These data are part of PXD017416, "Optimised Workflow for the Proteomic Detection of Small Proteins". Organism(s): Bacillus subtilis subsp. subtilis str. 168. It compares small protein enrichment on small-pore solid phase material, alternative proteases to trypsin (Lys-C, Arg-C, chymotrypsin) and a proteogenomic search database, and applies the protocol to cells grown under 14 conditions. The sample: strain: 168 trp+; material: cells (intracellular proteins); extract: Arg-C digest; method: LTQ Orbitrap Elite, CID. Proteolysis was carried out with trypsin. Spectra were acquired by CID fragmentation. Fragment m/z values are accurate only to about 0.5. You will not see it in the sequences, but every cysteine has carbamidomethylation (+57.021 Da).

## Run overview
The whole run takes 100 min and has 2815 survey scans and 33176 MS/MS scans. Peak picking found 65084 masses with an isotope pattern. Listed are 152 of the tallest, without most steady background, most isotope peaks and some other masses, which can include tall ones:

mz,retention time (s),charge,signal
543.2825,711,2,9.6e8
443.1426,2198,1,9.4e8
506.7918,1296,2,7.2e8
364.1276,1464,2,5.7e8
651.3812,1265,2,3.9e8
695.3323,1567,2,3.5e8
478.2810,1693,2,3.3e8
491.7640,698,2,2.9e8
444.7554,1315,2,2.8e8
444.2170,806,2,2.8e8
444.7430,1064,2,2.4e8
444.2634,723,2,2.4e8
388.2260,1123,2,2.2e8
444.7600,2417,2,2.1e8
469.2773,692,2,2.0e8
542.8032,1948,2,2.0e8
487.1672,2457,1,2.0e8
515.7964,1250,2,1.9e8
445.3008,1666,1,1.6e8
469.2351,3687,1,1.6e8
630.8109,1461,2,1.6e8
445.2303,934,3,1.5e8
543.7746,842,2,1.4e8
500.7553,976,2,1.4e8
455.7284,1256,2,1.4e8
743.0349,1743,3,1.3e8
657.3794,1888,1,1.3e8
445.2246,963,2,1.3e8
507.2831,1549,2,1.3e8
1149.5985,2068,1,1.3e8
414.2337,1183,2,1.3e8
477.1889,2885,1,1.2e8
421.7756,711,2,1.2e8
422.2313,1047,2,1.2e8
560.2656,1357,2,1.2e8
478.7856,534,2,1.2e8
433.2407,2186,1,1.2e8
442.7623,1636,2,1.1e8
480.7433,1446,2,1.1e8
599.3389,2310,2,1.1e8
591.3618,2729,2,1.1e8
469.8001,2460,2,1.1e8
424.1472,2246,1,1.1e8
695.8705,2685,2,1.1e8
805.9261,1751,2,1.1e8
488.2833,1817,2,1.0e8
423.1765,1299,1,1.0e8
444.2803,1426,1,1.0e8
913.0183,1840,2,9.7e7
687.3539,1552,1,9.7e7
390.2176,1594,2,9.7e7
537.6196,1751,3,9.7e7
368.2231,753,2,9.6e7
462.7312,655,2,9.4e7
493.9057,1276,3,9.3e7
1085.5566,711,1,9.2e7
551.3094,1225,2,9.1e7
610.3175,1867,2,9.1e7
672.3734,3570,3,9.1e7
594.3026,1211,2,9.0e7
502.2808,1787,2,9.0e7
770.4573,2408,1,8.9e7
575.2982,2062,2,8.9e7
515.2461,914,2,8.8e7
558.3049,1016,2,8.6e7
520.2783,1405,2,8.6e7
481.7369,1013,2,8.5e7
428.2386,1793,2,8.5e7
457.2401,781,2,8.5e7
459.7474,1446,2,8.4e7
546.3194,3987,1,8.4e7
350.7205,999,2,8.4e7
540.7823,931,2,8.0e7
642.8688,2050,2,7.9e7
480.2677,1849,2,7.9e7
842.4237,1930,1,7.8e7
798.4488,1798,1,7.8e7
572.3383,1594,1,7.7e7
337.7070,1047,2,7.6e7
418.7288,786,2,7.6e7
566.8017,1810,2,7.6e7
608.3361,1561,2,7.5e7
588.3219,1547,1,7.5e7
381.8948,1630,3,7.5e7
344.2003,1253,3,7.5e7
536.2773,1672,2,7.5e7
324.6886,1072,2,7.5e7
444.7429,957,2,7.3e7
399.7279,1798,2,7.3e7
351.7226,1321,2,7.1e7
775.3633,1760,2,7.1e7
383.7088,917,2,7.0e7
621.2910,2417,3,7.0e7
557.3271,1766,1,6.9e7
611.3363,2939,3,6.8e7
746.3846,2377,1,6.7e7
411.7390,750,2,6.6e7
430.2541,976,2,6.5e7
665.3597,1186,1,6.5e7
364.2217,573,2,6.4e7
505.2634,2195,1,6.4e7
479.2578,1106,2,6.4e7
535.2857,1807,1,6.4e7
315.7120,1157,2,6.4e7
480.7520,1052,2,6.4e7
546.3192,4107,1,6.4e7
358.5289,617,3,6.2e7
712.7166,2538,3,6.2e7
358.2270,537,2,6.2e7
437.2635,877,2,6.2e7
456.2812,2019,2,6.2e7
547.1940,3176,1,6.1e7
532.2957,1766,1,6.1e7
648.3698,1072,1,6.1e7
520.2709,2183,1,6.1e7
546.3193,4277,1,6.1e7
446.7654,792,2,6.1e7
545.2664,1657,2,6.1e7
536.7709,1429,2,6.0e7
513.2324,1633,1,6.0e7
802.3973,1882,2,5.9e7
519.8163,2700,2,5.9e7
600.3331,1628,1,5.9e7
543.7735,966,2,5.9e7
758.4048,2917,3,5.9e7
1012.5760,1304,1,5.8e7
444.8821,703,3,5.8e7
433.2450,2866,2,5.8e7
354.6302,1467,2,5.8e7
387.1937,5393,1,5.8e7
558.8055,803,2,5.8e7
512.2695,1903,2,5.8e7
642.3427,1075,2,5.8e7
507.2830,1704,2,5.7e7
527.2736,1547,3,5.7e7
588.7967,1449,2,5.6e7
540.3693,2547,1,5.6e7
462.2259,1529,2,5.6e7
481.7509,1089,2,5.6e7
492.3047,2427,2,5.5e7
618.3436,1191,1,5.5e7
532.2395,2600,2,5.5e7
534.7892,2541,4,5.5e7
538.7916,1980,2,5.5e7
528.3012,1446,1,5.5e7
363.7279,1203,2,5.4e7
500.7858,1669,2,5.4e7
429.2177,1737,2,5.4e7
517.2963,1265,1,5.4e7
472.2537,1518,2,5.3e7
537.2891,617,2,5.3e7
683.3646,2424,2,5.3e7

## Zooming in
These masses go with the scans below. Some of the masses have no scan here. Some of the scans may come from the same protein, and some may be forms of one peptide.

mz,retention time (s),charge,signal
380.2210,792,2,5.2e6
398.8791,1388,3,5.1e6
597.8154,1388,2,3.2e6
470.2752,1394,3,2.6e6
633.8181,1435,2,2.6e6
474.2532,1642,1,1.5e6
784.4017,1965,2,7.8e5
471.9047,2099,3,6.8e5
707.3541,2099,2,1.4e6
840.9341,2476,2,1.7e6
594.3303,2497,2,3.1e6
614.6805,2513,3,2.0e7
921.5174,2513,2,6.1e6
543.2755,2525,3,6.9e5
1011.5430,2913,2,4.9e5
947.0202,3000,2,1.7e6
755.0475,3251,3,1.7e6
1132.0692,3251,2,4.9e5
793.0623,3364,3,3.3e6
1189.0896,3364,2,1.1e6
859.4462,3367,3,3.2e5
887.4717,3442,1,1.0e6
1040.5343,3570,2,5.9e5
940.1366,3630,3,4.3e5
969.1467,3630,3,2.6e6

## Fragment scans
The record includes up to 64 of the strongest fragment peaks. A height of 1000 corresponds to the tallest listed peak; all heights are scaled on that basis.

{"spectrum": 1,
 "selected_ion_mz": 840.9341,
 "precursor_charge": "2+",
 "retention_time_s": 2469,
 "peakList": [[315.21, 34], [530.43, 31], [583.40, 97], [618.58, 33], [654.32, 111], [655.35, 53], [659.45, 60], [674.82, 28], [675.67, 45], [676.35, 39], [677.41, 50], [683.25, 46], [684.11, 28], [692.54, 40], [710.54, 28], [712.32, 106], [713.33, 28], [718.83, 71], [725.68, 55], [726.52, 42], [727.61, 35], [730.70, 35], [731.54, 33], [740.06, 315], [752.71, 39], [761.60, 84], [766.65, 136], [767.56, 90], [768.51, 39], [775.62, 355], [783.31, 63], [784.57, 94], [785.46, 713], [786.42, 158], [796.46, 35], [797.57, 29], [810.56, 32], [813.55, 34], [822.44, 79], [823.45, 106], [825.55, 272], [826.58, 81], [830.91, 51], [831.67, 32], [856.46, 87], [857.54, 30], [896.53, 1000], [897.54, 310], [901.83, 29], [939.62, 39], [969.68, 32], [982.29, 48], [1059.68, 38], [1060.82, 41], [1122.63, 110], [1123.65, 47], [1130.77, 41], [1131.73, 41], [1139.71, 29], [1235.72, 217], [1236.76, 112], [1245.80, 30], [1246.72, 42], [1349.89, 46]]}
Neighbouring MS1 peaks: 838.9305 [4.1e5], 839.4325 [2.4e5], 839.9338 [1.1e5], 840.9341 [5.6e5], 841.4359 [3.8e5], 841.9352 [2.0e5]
Identified fragments:
* 785.46 = y7
* 856.46 = y8
* 969.68 = y9
* 784.57 = y14(2+)
* 583.40 = b5
* 712.32 = b6
* 825.55 = b7
* 896.53 = b8
* 1122.63 = b10
* 1235.72 = b11
* 1349.89 = b12
* 740.06 = b13(2+)
* 315.21 = y3-NH3
* 775.62 = b14(2+) or y14-H2O(2+)
* 713.33 = b6+i
* 786.42 = y7+i
* 826.58 = b7+i
* 857.54 = y8+i
* 897.54 = b8+i
* 1123.65 = b10+i
* 1236.76 = b11+i
Proposed sequence: LPERSELAPEINEAL
Certainty: probable
Source protein: Small ribosomal subunit protein uS4 (rpsD, P21466)

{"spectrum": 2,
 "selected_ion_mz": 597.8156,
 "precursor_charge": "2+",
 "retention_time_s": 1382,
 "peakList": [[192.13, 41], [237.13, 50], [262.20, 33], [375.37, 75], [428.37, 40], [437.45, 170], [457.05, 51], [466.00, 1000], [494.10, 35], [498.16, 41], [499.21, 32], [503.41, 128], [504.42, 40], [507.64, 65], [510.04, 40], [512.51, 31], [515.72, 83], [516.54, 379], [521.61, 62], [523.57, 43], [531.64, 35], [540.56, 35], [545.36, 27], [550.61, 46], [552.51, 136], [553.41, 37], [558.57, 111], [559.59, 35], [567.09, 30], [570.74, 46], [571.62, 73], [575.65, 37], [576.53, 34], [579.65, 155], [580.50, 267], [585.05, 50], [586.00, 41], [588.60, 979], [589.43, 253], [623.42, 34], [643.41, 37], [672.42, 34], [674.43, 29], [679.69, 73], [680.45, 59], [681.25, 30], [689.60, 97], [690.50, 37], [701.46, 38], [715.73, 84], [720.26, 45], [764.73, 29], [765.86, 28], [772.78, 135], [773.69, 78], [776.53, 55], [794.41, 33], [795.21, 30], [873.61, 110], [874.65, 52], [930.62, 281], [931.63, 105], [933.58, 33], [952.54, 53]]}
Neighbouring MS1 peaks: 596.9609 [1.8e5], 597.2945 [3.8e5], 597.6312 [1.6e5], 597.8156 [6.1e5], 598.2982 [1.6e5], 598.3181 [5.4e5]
Identified fragments:
* 262.20 = y2
* 375.37 = y3
* 503.41 = y4
* 689.60 = y5
* 776.53 = y6
* 873.61 = y7
* 437.45 = y7(2+)
* 930.62 = y8
* 466.00 = y8(2+)
* 516.54 = y9(2+)
* 933.58 = b8
* 674.43 = b6-H2O
* 237.13 = a2
* 588.60 = precursor-H2O(2+)
* 504.42 = y4+i
* 690.50 = y5+i
* 874.65 = y7+i
* 931.63 = y8+i
Proposed sequence: YTGPSWKLSR
Certainty: secure
Source protein: Small ribosomal subunit protein uS4 (rpsD, P21466)

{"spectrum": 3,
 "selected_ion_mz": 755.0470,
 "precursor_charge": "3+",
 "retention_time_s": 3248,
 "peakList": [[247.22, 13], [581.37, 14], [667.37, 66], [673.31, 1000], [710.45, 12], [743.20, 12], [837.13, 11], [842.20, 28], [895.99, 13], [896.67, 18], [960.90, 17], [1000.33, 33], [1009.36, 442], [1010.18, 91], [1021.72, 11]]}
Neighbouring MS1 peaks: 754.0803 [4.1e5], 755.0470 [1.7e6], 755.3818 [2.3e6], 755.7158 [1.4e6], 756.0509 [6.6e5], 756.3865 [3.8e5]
Identified fragments:
* 581.37 = y5
* 710.45 = y6
* 1009.36 = y17(2+)
* 673.31 = y17(3+)
* 247.22 = b2
* 842.20 = b14(2+)
* 1000.33 = y17-H2O(2+)
Proposed sequence: FVPEYLTFDAEKLEGTFTR
Certainty: probable
Source protein: Small ribosomal subunit protein uS4 (rpsD, P21466)

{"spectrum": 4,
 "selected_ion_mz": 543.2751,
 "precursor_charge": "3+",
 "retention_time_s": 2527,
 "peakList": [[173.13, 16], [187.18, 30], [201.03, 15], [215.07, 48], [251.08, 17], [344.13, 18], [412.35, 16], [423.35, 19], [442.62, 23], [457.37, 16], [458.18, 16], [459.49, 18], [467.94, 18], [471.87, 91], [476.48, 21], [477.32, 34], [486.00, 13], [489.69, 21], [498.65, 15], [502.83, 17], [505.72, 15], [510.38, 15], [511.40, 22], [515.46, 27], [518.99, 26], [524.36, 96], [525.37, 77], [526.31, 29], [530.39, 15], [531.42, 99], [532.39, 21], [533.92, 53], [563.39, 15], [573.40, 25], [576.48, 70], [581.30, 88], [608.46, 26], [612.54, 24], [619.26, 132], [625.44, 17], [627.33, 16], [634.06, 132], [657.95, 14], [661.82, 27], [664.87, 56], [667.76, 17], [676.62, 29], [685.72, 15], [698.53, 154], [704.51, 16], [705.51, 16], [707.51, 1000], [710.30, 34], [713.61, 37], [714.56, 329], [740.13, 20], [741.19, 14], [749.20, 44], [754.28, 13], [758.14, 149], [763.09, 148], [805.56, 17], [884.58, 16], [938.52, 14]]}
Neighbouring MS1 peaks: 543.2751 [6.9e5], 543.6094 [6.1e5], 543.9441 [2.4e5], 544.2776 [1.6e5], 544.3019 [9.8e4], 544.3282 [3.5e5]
Identified fragments:
* 581.30 = y5
* 710.30 = y6
* 476.48 = y8(2+)
* 576.48 = y10(2+)
* 634.06 = y11(2+)
* 707.51 = y12(2+)
* 471.87 = y12(3+)
* 758.14 = y13(2+)
* 215.07 = b2
* 477.32 = b4
* 698.53 = y12-H2O(2+)
* 187.18 = a2
* 524.36 = y4 or b9(2+)
Proposed sequence: LTFDAEKLEGTFTR
Certainty: probable
Source protein: Small ribosomal subunit protein uS4 (rpsD, P21466)

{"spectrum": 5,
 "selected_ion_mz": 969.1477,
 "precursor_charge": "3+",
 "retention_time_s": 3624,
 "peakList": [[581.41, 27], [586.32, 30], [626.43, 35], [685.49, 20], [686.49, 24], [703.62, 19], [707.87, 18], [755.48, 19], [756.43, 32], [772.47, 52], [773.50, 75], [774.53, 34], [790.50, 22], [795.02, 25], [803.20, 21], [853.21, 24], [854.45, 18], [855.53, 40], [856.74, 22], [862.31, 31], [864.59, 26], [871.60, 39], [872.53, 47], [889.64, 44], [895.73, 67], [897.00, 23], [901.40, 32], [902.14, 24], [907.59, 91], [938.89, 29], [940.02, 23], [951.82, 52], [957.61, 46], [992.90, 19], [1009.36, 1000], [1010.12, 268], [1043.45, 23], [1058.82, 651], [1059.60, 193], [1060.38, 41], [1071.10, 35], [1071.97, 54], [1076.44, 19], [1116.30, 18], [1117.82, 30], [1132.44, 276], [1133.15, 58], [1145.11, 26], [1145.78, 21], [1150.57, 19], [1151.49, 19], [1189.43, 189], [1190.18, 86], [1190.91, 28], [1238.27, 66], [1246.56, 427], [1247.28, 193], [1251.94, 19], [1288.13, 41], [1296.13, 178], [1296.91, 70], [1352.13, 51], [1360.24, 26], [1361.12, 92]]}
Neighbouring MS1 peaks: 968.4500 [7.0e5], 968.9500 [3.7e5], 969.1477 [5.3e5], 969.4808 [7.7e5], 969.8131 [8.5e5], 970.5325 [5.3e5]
Identified fragments:
* 581.41 = y5
* 1009.36 = y17(2+)
* 1058.82 = y18(2+)
* 1132.44 = y19(2+)
* 1189.43 = y20(2+)
* 1246.56 = y21(2+)
* 1296.13 = y22(2+)
* 1360.24 = y23(2+)
* 907.59 = y23(3+)
* 790.50 = b7
Proposed sequence: SVEVNNFVPEYLTFDAEKLEGTFTR
Certainty: probable
Source protein: Small ribosomal subunit protein uS4 (rpsD, P21466)

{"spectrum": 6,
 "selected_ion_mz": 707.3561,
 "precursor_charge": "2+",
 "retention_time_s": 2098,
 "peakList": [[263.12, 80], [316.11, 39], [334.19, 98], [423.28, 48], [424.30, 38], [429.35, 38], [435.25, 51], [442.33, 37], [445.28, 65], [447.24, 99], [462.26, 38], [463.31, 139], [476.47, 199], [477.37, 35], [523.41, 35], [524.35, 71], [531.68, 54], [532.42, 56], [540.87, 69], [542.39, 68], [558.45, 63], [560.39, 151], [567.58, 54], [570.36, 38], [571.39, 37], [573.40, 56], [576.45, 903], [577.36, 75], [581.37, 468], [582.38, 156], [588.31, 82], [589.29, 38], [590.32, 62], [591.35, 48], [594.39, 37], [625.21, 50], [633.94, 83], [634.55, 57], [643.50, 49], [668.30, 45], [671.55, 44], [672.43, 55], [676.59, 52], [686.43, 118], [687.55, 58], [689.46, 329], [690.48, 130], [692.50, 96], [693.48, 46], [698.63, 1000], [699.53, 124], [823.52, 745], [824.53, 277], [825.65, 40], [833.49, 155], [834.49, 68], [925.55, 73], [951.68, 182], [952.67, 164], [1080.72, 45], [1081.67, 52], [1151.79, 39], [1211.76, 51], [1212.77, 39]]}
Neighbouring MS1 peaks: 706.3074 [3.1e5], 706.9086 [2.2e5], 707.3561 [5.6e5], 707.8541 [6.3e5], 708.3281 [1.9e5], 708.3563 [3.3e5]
Against scan 4, the neutral mass is about 214.11 Da lighter. Shared peaks include scan 4's y5, y8(2+), y10(2+) and y11(2+). Shifted by that mass: scan 4's b4 to 263.12 (b2 here).
Identified fragments:
* 423.28 = y3
* 524.35 = y4
* 581.37 = y5
* 823.52 = y7
* 951.68 = y8
* 476.47 = y8(2+)
* 1080.72 = y9
* 540.87 = y9(2+)
* 1151.79 = y10
* 576.45 = y10(2+)
* 633.94 = y11(2+)
* 263.12 = b2
* 334.19 = b3
* 463.31 = b4
* 591.35 = b5
* 833.49 = b7
* 692.50 = y6-H2O
* 316.11 = b3-H2O
* 445.28 = b4-H2O
* 573.40 = b5-H2O
* 686.43 = b6-H2O
* 435.25 = a4
* 698.63 = precursor-H2O(2+)
* 582.38 = y5+i
* 824.53 = y7+i
* 834.49 = b7+i
Proposed sequence: FDAEKLEGTFTR
Certainty: secure
Source protein: Small ribosomal subunit protein uS4 (rpsD, P21466)

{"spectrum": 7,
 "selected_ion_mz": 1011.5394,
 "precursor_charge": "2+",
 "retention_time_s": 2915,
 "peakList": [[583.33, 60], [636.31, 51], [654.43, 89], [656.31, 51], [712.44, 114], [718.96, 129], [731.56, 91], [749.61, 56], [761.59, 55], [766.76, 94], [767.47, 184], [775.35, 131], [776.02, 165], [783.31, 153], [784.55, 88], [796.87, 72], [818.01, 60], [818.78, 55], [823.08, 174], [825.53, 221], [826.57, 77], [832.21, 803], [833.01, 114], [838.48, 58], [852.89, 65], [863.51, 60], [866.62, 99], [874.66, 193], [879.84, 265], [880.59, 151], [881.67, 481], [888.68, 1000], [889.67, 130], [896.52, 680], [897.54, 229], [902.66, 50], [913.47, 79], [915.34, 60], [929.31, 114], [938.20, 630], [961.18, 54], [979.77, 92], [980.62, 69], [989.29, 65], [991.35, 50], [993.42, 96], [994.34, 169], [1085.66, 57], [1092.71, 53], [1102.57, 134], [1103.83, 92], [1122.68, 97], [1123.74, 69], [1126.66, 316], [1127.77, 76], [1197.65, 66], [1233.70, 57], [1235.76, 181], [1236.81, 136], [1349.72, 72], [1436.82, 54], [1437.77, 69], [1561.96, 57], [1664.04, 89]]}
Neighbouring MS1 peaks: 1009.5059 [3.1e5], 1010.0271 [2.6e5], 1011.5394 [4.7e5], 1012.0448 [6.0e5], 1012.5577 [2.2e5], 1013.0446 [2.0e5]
Against scan 1, this peptide measures about 341.21 Da heavier. The peaks in common include scan 1's b5, b6, b7, b8, b10, b11 and b12. Moved by the same mass: scan 1's y7 to 1126.66 (y10 here), y8 to 1197.65 (y11 here).
Identified fragments:
* 1126.66 = y10
* 1197.65 = y11
* 583.33 = b5
* 712.44 = b6
* 825.53 = b7
* 896.52 = b8
* 1122.68 = b10
* 1235.76 = b11
* 1349.72 = b12
* 832.21 = b15(2+)
* 888.68 = b16(2+)
* 938.20 = b17(2+)
* 826.57 = b7+i
* 897.54 = b8+i
* 1123.74 = b10+i
* 1127.77 = y10+i
* 1236.81 = b11+i
Proposed sequence: LPERSELAPEINEALIVE
Certainty: secure
Source protein: Small ribosomal subunit protein uS4 (rpsD, P21466)

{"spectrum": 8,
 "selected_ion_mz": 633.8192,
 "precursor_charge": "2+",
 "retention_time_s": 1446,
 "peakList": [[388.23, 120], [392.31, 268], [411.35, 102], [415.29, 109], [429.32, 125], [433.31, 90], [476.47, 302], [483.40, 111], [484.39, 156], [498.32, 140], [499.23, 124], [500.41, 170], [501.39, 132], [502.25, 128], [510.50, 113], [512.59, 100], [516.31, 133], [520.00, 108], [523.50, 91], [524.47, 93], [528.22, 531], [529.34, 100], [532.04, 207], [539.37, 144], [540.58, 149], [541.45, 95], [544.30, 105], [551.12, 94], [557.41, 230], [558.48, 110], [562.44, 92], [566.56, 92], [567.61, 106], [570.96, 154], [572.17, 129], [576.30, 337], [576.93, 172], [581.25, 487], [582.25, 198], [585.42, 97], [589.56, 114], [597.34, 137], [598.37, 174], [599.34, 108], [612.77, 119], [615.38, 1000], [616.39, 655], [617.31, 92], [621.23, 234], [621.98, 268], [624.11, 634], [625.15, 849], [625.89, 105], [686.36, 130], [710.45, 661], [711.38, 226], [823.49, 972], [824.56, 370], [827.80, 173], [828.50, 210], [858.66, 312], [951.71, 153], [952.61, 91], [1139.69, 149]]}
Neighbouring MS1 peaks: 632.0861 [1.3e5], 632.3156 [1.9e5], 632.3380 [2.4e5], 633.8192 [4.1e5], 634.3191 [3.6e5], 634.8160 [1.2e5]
Relative to scan 6, the neutral mass is about 147.07 Da lighter. Recurring here: that scan's y4, y5, y7, y8, y8(2+) and y10(2+). Shifted by that mass: scan 6's b7 to 686.36 (b6 here).
Identified fragments:
* 524.47 = y4
* 581.25 = y5
* 710.45 = y6
* 823.49 = y7
* 951.71 = y8
* 476.47 = y8(2+)
* 576.30 = y10(2+)
* 557.41 = b5
* 686.36 = b6
* 539.37 = b5-H2O
* 625.15 = precursor-H2O(2+)
* 558.48 = b5+i
* 582.25 = y5+i
* 711.38 = y6+i
* 824.56 = y7+i
* 952.61 = y8+i
Proposed sequence: DAEKLEGTFTR
Certainty: secure
Source protein: Small ribosomal subunit protein uS4 (rpsD, P21466)

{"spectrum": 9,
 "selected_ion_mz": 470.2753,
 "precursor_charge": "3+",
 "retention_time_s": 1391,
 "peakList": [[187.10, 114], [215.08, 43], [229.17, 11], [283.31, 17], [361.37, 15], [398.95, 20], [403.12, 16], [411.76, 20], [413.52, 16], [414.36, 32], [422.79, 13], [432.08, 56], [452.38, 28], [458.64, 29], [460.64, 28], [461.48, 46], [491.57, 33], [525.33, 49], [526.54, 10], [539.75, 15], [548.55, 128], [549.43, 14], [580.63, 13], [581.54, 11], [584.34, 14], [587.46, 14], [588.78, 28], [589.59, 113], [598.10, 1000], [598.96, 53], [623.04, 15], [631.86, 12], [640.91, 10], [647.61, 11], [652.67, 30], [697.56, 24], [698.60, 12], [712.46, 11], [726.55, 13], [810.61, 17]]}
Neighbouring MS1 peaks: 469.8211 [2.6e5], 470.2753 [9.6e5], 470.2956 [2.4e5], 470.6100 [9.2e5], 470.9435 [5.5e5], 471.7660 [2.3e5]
Identified fragments: no assignments
Proposed sequence: no peptide assigned

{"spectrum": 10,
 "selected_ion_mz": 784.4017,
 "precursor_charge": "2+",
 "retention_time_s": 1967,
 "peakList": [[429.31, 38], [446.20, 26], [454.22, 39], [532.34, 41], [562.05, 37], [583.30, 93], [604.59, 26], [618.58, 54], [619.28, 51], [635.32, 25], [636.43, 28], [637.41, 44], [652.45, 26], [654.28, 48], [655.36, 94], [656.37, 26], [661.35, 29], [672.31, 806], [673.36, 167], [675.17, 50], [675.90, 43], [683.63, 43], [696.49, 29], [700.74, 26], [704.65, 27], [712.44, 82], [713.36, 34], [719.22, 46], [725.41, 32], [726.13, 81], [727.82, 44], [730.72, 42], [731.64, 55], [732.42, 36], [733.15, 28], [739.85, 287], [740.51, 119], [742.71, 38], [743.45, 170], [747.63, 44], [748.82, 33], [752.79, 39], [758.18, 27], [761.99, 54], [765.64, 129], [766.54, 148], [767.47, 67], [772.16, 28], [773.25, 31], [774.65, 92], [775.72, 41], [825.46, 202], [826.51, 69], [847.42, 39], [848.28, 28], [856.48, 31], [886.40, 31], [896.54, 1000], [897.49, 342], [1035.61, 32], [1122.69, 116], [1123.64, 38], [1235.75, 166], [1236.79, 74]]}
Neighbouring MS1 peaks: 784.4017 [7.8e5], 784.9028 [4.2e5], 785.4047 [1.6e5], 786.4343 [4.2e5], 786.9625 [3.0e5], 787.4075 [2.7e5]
Against scan 1, the neutral mass is about 113.06 Da lighter. The peaks in common include that scan's b5, b6, b7, b8, b10, b11 and b13(2+). Moved by the same mass: that scan's y7 to 672.31 (y6 here), y8 to 743.45 (y7 here), y9 to 856.48 (y8 here).
Identified fragments:
* 446.20 = y4
* 672.31 = y6
* 743.45 = y7
* 856.48 = y8
* 583.30 = b5
* 712.44 = b6
* 825.46 = b7
* 896.54 = b8
* 1122.69 = b10
* 1235.75 = b11
* 739.85 = b13(2+)
* 429.31 = y4-NH3
* 655.36 = y6-NH3
* 725.41 = y7-H2O
* 656.37 = y6-NH3+i
* 673.36 = y6+i
* 713.36 = b6+i
* 826.51 = b7+i
* 897.49 = b8+i
* 1123.64 = b10+i
* 1236.79 = b11+i
Proposed sequence: LPERSELAPEINEA
Certainty: secure
Source protein: Small ribosomal subunit protein uS4 (rpsD, P21466)

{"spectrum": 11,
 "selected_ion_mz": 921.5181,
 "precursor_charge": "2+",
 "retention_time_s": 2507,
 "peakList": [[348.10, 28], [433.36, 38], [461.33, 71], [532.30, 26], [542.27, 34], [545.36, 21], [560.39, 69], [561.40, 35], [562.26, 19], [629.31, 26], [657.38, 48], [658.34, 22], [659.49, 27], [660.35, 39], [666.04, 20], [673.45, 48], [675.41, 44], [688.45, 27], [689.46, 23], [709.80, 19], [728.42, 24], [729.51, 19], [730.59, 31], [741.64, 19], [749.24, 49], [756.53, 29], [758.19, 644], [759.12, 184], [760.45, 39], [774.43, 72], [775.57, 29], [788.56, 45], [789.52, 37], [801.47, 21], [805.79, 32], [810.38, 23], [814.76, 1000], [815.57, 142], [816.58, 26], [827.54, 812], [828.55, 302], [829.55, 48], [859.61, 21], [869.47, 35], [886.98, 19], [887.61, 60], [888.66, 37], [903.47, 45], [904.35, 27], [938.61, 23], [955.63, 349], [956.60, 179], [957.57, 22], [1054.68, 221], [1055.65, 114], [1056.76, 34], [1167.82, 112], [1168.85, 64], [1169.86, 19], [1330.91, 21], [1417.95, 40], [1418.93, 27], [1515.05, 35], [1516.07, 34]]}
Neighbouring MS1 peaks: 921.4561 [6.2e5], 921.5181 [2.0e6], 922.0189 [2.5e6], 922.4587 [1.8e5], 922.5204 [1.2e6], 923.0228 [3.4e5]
Identified fragments:
* 545.36 = y5
* 673.45 = y6
* 730.59 = y7
* 827.54 = y8
* 955.63 = y9
* 1054.68 = y10
* 1167.82 = y11
* 1330.91 = y12
* 666.04 = y12(2+)
* 1417.95 = y13
* 1515.05 = y14
* 758.19 = y14(2+)
* 814.76 = y15(2+)
* 675.41 = b6
* 788.56 = b7
* 887.61 = b8
* 938.61 = y9-NH3
* 657.38 = b6-H2O
* 869.47 = b8-H2O
* 760.45 = a7
* 859.61 = a8
* 828.55 = y8+i
* 888.66 = b8+i
* 956.60 = y9+i
* 1055.65 = y10+i
* 1168.85 = y11+i
* 1418.93 = y13+i
* 1516.07 = y14+i
Proposed sequence: VDIPSYLVKPGQTIGVR
Certainty: secure
Source protein: Small ribosomal subunit protein uS4 (rpsD, P21466)

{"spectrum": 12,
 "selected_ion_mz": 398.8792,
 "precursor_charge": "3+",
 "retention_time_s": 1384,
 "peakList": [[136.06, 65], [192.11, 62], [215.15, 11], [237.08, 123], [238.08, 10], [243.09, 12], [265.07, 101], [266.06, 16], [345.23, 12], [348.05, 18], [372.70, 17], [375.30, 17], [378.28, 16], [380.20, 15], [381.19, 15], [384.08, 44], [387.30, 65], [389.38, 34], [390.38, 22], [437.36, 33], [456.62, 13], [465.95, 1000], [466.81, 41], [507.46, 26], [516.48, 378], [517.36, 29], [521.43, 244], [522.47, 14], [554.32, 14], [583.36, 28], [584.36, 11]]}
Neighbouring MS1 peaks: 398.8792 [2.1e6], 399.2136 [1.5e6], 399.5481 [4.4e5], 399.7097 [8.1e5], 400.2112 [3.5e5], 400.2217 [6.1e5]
The same neutral mass as scan 2, in a different charge state and at about the same time. Recurring here: that scan's y7(2+), y8(2+) and y9(2+).
Identified fragments:
* 437.36 = y7(2+)
* 465.95 = y8(2+)
* 516.48 = y9(2+)
* 265.07 = b2
* 507.46 = y9-H2O(2+)
* 237.08 = a2
Proposed sequence: YTGPSWKLSR
Certainty: secure
Source protein: Small ribosomal subunit protein uS4 (rpsD, P21466)

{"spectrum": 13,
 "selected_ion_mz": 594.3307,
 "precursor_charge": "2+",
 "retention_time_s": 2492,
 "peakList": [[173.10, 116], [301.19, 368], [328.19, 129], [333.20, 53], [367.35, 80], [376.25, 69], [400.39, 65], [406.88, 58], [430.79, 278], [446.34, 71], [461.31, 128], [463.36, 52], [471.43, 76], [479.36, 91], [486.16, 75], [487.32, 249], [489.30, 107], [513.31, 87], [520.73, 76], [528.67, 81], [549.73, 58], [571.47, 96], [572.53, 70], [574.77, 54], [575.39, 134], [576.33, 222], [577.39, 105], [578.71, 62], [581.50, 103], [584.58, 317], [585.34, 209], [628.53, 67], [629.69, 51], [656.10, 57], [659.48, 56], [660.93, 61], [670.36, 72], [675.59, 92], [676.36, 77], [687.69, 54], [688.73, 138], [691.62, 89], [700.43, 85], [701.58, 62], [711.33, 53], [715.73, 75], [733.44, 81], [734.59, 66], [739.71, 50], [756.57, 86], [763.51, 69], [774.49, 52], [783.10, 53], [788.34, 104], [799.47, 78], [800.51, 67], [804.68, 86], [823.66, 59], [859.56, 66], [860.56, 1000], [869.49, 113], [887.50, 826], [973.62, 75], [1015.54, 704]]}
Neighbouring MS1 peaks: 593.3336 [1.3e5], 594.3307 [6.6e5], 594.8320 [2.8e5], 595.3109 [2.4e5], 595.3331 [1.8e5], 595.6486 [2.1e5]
Compared with scan 11, this peptide measures about 654.37 Da lighter. The peaks in common include scan 11's b7 and b8. Moved by the same mass: scan 11's y8 to 173.10 (y2 here), y9 to 301.19 (y3 here), y10 to 400.39 (y4 here), y11 to 513.31 (y5 here), y13 to 763.51 (y7 here).
Identified fragments:
* 173.10 = y2
* 301.19 = y3
* 400.39 = y4
* 513.31 = y5
* 763.51 = y7
* 860.56 = y8
* 430.79 = y8(2+)
* 973.62 = y9
* 487.32 = y9(2+)
* 328.19 = b3
* 788.34 = b7
* 887.50 = b8
* 1015.54 = b9
* 869.49 = b8-H2O
* 859.56 = a8
Proposed sequence: VDIPSYLVKPG
Certainty: secure
Source protein: Small ribosomal subunit protein uS4 (rpsD, P21466)

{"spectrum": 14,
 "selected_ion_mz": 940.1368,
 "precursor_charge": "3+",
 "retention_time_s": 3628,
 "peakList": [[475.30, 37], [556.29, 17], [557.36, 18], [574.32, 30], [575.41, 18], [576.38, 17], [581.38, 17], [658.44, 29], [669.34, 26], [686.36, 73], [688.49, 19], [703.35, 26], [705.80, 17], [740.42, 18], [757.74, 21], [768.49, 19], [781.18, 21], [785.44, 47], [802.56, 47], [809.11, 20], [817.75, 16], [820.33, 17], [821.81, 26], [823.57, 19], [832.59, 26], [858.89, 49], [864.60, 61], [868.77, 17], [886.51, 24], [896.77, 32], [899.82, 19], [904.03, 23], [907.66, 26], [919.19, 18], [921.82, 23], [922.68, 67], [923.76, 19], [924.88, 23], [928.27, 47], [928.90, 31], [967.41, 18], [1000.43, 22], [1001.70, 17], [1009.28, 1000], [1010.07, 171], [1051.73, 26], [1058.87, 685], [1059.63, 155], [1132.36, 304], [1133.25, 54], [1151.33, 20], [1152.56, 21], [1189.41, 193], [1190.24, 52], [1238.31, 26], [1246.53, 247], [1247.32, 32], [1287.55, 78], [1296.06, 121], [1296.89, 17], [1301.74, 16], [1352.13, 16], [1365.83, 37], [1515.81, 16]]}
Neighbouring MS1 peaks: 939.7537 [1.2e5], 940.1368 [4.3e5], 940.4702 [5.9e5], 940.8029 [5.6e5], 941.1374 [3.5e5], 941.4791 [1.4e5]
Relative to scan 5, this peptide measures about 87.03 Da lighter. The two peak together, so the shorter may have broken off the longer in the ion source. Shared peaks include scan 5's y17(2+), y18(2+), y19(2+), y20(2+), y21(2+) and y22(2+).
Identified fragments:
* 757.74 = y13(2+)
* 1009.28 = y17(2+)
* 1058.87 = y18(2+)
* 1132.36 = y19(2+)
* 1189.41 = y20(2+)
* 1246.53 = y21(2+)
* 1296.06 = y22(2+)
* 802.56 = b7
* 686.36 = b6-NH3
* 785.44 = b7-NH3
Proposed sequence: VEVNNFVPEYLTFDAEKLEGTFTR
Certainty: probable
Source protein: Small ribosomal subunit protein uS4 (rpsD, P21466)

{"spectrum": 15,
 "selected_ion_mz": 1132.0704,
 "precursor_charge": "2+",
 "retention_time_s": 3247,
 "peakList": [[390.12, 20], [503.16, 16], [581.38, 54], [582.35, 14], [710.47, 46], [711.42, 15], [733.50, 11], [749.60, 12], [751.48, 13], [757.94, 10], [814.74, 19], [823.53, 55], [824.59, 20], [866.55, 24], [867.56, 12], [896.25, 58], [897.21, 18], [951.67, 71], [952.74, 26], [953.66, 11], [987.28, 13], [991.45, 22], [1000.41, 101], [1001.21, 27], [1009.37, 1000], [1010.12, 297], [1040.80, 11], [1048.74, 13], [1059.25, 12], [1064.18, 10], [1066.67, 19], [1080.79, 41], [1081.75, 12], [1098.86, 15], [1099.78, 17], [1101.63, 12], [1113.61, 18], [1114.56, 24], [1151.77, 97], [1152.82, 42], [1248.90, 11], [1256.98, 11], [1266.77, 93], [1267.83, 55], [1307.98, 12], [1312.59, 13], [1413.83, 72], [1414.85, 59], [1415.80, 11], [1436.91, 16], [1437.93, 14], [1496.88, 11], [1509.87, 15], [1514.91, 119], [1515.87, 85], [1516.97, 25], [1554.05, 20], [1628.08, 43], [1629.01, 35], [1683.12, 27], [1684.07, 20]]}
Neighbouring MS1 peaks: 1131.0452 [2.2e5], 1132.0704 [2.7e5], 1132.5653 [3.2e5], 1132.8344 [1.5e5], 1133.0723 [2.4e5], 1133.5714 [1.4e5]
The same neutral mass as scan 3, in a different charge state and at about the same time. Shared peaks include that scan's y5, y6 and y17(2+).
Identified fragments:
* 581.38 = y5
* 710.47 = y6
* 823.53 = y7
* 951.67 = y8
* 1080.79 = y9
* 1151.77 = y10
* 1266.77 = y11
* 1413.83 = y12
* 1514.91 = y13
* 1628.08 = y14
* 896.25 = y15(2+)
* 1009.37 = y17(2+)
* 1683.12 = b14
* 1000.41 = y17-H2O(2+)
* 582.35 = y5+i
* 711.42 = y6+i
* 824.59 = y7+i
* 952.74 = y8+i
* 1081.75 = y9+i
* 1152.82 = y10+i
* 1267.83 = y11+i
* 1414.85 = y12+i
* 1515.87 = y13+i
* 1629.01 = y14+i
* 1684.07 = b14+i
Proposed sequence: FVPEYLTFDAEKLEGTFTR
Certainty: secure
Source protein: Small ribosomal subunit protein uS4 (rpsD, P21466)

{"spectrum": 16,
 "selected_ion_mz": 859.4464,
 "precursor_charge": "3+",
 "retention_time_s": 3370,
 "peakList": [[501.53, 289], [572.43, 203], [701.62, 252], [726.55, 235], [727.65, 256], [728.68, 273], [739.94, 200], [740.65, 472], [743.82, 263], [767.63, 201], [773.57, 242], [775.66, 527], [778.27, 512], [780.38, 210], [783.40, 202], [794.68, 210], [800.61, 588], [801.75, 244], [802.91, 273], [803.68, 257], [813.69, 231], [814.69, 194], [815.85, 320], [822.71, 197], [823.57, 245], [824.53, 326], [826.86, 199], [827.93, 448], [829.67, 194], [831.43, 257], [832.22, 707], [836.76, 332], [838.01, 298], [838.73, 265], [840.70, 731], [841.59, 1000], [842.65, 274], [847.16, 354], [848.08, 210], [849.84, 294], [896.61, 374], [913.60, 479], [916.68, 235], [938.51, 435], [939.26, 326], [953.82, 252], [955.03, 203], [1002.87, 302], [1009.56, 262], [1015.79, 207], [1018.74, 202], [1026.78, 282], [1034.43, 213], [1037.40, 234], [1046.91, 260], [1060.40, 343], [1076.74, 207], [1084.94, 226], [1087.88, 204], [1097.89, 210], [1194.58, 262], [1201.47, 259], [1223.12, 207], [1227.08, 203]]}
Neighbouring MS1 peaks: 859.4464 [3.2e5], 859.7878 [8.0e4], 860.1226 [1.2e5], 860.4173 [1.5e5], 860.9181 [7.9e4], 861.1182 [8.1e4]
Identified fragments:
* 572.43 = y4
* 701.62 = y5
* 800.61 = y6
* 913.60 = y7
* 1026.78 = y8
* 1097.89 = y9
* 896.61 = b8
* 740.65 = b13(2+)
* 938.51 = b17(2+)
* 1076.74 = b19(2+)
* 801.75 = y6+i
Proposed sequence: LPERSELAPEIN[Deamidated]EALIVEFYSR
Certainty: probable
Source protein: Small ribosomal subunit protein uS4 (rpsD, P21466)

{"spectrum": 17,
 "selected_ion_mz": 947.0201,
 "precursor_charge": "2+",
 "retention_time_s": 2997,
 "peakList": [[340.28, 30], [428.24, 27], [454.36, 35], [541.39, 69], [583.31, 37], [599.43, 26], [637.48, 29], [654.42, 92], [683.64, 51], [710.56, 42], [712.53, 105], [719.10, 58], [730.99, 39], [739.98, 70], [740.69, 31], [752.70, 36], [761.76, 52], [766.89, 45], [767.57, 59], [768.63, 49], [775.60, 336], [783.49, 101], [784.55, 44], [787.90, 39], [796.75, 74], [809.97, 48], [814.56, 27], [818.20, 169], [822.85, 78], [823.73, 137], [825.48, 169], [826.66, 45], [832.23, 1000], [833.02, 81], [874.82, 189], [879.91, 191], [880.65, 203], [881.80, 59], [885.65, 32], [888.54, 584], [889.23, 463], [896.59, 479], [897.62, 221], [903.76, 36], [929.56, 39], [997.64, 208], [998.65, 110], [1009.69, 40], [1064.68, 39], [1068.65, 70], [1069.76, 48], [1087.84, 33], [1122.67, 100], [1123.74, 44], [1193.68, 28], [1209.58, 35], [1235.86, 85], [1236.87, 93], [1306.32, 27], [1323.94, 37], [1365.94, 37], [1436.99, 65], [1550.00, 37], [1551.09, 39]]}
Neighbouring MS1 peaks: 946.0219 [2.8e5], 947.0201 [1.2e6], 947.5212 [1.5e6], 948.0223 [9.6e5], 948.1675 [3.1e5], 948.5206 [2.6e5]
Compared with scan 7, the neutral mass is about 129.04 Da lighter. Recurring here: that scan's b5, b6, b7, b8, b10, b11, b15(2+) and b16(2+). Moved by the same mass: that scan's y10 to 997.64 (y9 here), y11 to 1068.65 (y10 here).
Identified fragments:
* 997.64 = y9
* 1068.65 = y10
* 340.28 = b3
* 583.31 = b5
* 712.53 = b6
* 825.48 = b7
* 896.59 = b8
* 1122.67 = b10
* 1235.86 = b11
* 1550.00 = b14
* 775.60 = b14(2+)
* 832.23 = b15(2+)
* 888.54 = b16(2+)
* 826.66 = b7+i
* 897.62 = b8+i
* 998.65 = y9+i
* 1069.76 = y10+i
* 1123.74 = b10+i
* 1551.09 = b14+i
Proposed sequence: LPERSELAPEINEALIV
Certainty: secure
Source protein: Small ribosomal subunit protein uS4 (rpsD, P21466)

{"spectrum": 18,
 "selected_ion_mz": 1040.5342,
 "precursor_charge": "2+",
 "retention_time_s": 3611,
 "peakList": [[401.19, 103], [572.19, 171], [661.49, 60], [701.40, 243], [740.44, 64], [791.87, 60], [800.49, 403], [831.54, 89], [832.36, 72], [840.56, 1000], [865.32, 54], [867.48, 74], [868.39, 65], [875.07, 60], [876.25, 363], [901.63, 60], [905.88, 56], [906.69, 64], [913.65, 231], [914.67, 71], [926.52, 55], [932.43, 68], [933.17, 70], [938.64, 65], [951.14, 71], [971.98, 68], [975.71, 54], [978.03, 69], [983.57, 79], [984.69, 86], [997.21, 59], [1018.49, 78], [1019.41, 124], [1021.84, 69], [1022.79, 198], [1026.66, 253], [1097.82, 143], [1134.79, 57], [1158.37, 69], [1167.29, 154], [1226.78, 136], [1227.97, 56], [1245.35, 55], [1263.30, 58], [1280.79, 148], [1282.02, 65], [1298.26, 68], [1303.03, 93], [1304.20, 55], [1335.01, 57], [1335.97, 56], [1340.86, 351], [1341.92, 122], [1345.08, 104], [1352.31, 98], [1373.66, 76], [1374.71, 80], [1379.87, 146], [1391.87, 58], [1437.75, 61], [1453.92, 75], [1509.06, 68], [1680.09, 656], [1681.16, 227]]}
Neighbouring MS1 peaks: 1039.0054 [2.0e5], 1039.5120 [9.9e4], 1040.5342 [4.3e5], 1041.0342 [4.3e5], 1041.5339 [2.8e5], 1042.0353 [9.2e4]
Against scan 16, the neutral mass is about 496.26 Da lighter. The peaks in common include scan 16's y4, y5, y6, y7, y8 and y9.
Identified fragments:
* 572.19 = y4
* 701.40 = y5
* 800.49 = y6
* 913.65 = y7
* 1026.66 = y8
* 1097.82 = y9
* 1226.78 = y10
* 1340.86 = y11
* 1453.92 = y12
* 1680.09 = y14
* 840.56 = y14(2+)
* 876.25 = y15(2+)
* 997.21 = y17(2+)
* 401.19 = b4
* 740.44 = b7
* 983.57 = b9
* 1280.79 = b12
* 1379.87 = b13
* 1509.06 = b14
* 831.54 = y14-H2O(2+)
* 914.67 = y7+i
* 1227.97 = y10+i
* 1341.92 = y11+i
* 1681.16 = y14+i
Proposed sequence: SELAPEINEALIVEFYSR
Certainty: secure
Source protein: Small ribosomal subunit protein uS4 (rpsD, P21466)

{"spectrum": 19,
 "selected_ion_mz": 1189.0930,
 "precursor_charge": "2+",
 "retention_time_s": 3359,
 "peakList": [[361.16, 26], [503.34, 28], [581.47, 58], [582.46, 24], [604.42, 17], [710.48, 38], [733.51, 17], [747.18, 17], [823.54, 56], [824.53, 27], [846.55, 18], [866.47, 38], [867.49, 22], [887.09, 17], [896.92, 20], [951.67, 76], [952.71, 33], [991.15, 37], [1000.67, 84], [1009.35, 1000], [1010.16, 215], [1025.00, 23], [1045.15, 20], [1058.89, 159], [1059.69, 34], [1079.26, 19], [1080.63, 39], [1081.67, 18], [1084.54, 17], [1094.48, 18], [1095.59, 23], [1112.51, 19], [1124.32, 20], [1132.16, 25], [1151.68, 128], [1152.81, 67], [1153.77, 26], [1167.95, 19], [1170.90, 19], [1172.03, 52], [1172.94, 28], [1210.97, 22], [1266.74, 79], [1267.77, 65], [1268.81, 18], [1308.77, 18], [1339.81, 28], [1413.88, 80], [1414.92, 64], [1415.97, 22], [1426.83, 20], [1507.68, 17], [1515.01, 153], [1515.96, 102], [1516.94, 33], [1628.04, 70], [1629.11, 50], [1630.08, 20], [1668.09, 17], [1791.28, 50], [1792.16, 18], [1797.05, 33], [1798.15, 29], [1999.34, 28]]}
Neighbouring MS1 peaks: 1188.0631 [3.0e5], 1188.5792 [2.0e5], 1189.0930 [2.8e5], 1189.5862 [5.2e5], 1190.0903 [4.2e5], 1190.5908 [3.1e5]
Against scan 15, the neutral mass is about 114.05 Da heavier. The peaks in common include that scan's y8, y9, y10, y11, y12, y13, y14 and y17(2+). Shifted by that mass: that scan's b14 to 1797.05 (b15 here).
Identified fragments:
* 581.47 = y5
* 710.48 = y6
* 823.54 = y7
* 951.67 = y8
* 1080.63 = y9
* 1151.68 = y10
* 1266.74 = y11
* 1413.88 = y12
* 1515.01 = y13
* 1628.04 = y14
* 1009.35 = y17(2+)
* 1058.89 = y18(2+)
* 1132.16 = y19(2+)
* 1426.83 = b12
* 1797.05 = b15
* 846.55 = b7-NH3
* 582.46 = y5+i
* 824.53 = y7+i
* 952.71 = y8+i
* 1081.67 = y9+i
* 1152.81 = y10+i
* 1267.77 = y11+i
* 1414.92 = y12+i
* 1515.96 = y13+i
* 1629.11 = y14+i
* 1798.15 = b15+i
Proposed sequence: NFVPEYLTFDAEKLEGTFTR
Certainty: secure
Source protein: Small ribosomal subunit protein uS4 (rpsD, P21466)

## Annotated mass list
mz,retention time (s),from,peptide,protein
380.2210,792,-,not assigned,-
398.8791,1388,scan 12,YTGPSWKLSR,rpsD
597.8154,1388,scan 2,YTGPSWKLSR,rpsD
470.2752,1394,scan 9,not assigned,-
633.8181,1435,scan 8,DAEKLEGTFTR,rpsD
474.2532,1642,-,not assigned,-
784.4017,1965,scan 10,LPERSELAPEINEA,rpsD
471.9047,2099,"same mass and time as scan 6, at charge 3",FDAEKLEGTFTR,rpsD
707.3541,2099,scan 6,FDAEKLEGTFTR,rpsD
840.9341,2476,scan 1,LPERSELAPEINEAL,rpsD
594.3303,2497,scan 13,VDIPSYLVKPG,rpsD
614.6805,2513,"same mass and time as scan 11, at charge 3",VDIPSYLVKPGQTIGVR,rpsD
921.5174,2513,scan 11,VDIPSYLVKPGQTIGVR,rpsD
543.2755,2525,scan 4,LTFDAEKLEGTFTR,rpsD
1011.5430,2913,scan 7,LPERSELAPEINEALIVE,rpsD
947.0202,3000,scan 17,LPERSELAPEINEALIV,rpsD
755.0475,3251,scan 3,FVPEYLTFDAEKLEGTFTR,rpsD
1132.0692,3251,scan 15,FVPEYLTFDAEKLEGTFTR,rpsD
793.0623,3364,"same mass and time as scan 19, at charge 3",NFVPEYLTFDAEKLEGTFTR,rpsD
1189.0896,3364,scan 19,NFVPEYLTFDAEKLEGTFTR,rpsD
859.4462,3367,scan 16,LPERSELAPEIN[Deamidated]EALIVEFYSR,rpsD
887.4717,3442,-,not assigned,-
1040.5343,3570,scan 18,SELAPEINEALIVEFYSR,rpsD
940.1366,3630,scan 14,VEVNNFVPEYLTFDAEKLEGTFTR,rpsD
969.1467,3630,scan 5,SVEVNNFVPEYLTFDAEKLEGTFTR,rpsD

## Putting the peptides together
- Scans 1, 2, 3, 4, 5, 6, 7, 8, 10, 11, 12, 13, 14, 15, 16, 17, 18 and 19: 16 peptides of Small ribosomal subunit protein uS4 (rpsD, P21466). These scans cover residues 4-13, 126-142 and 154-200 of its 200 residues.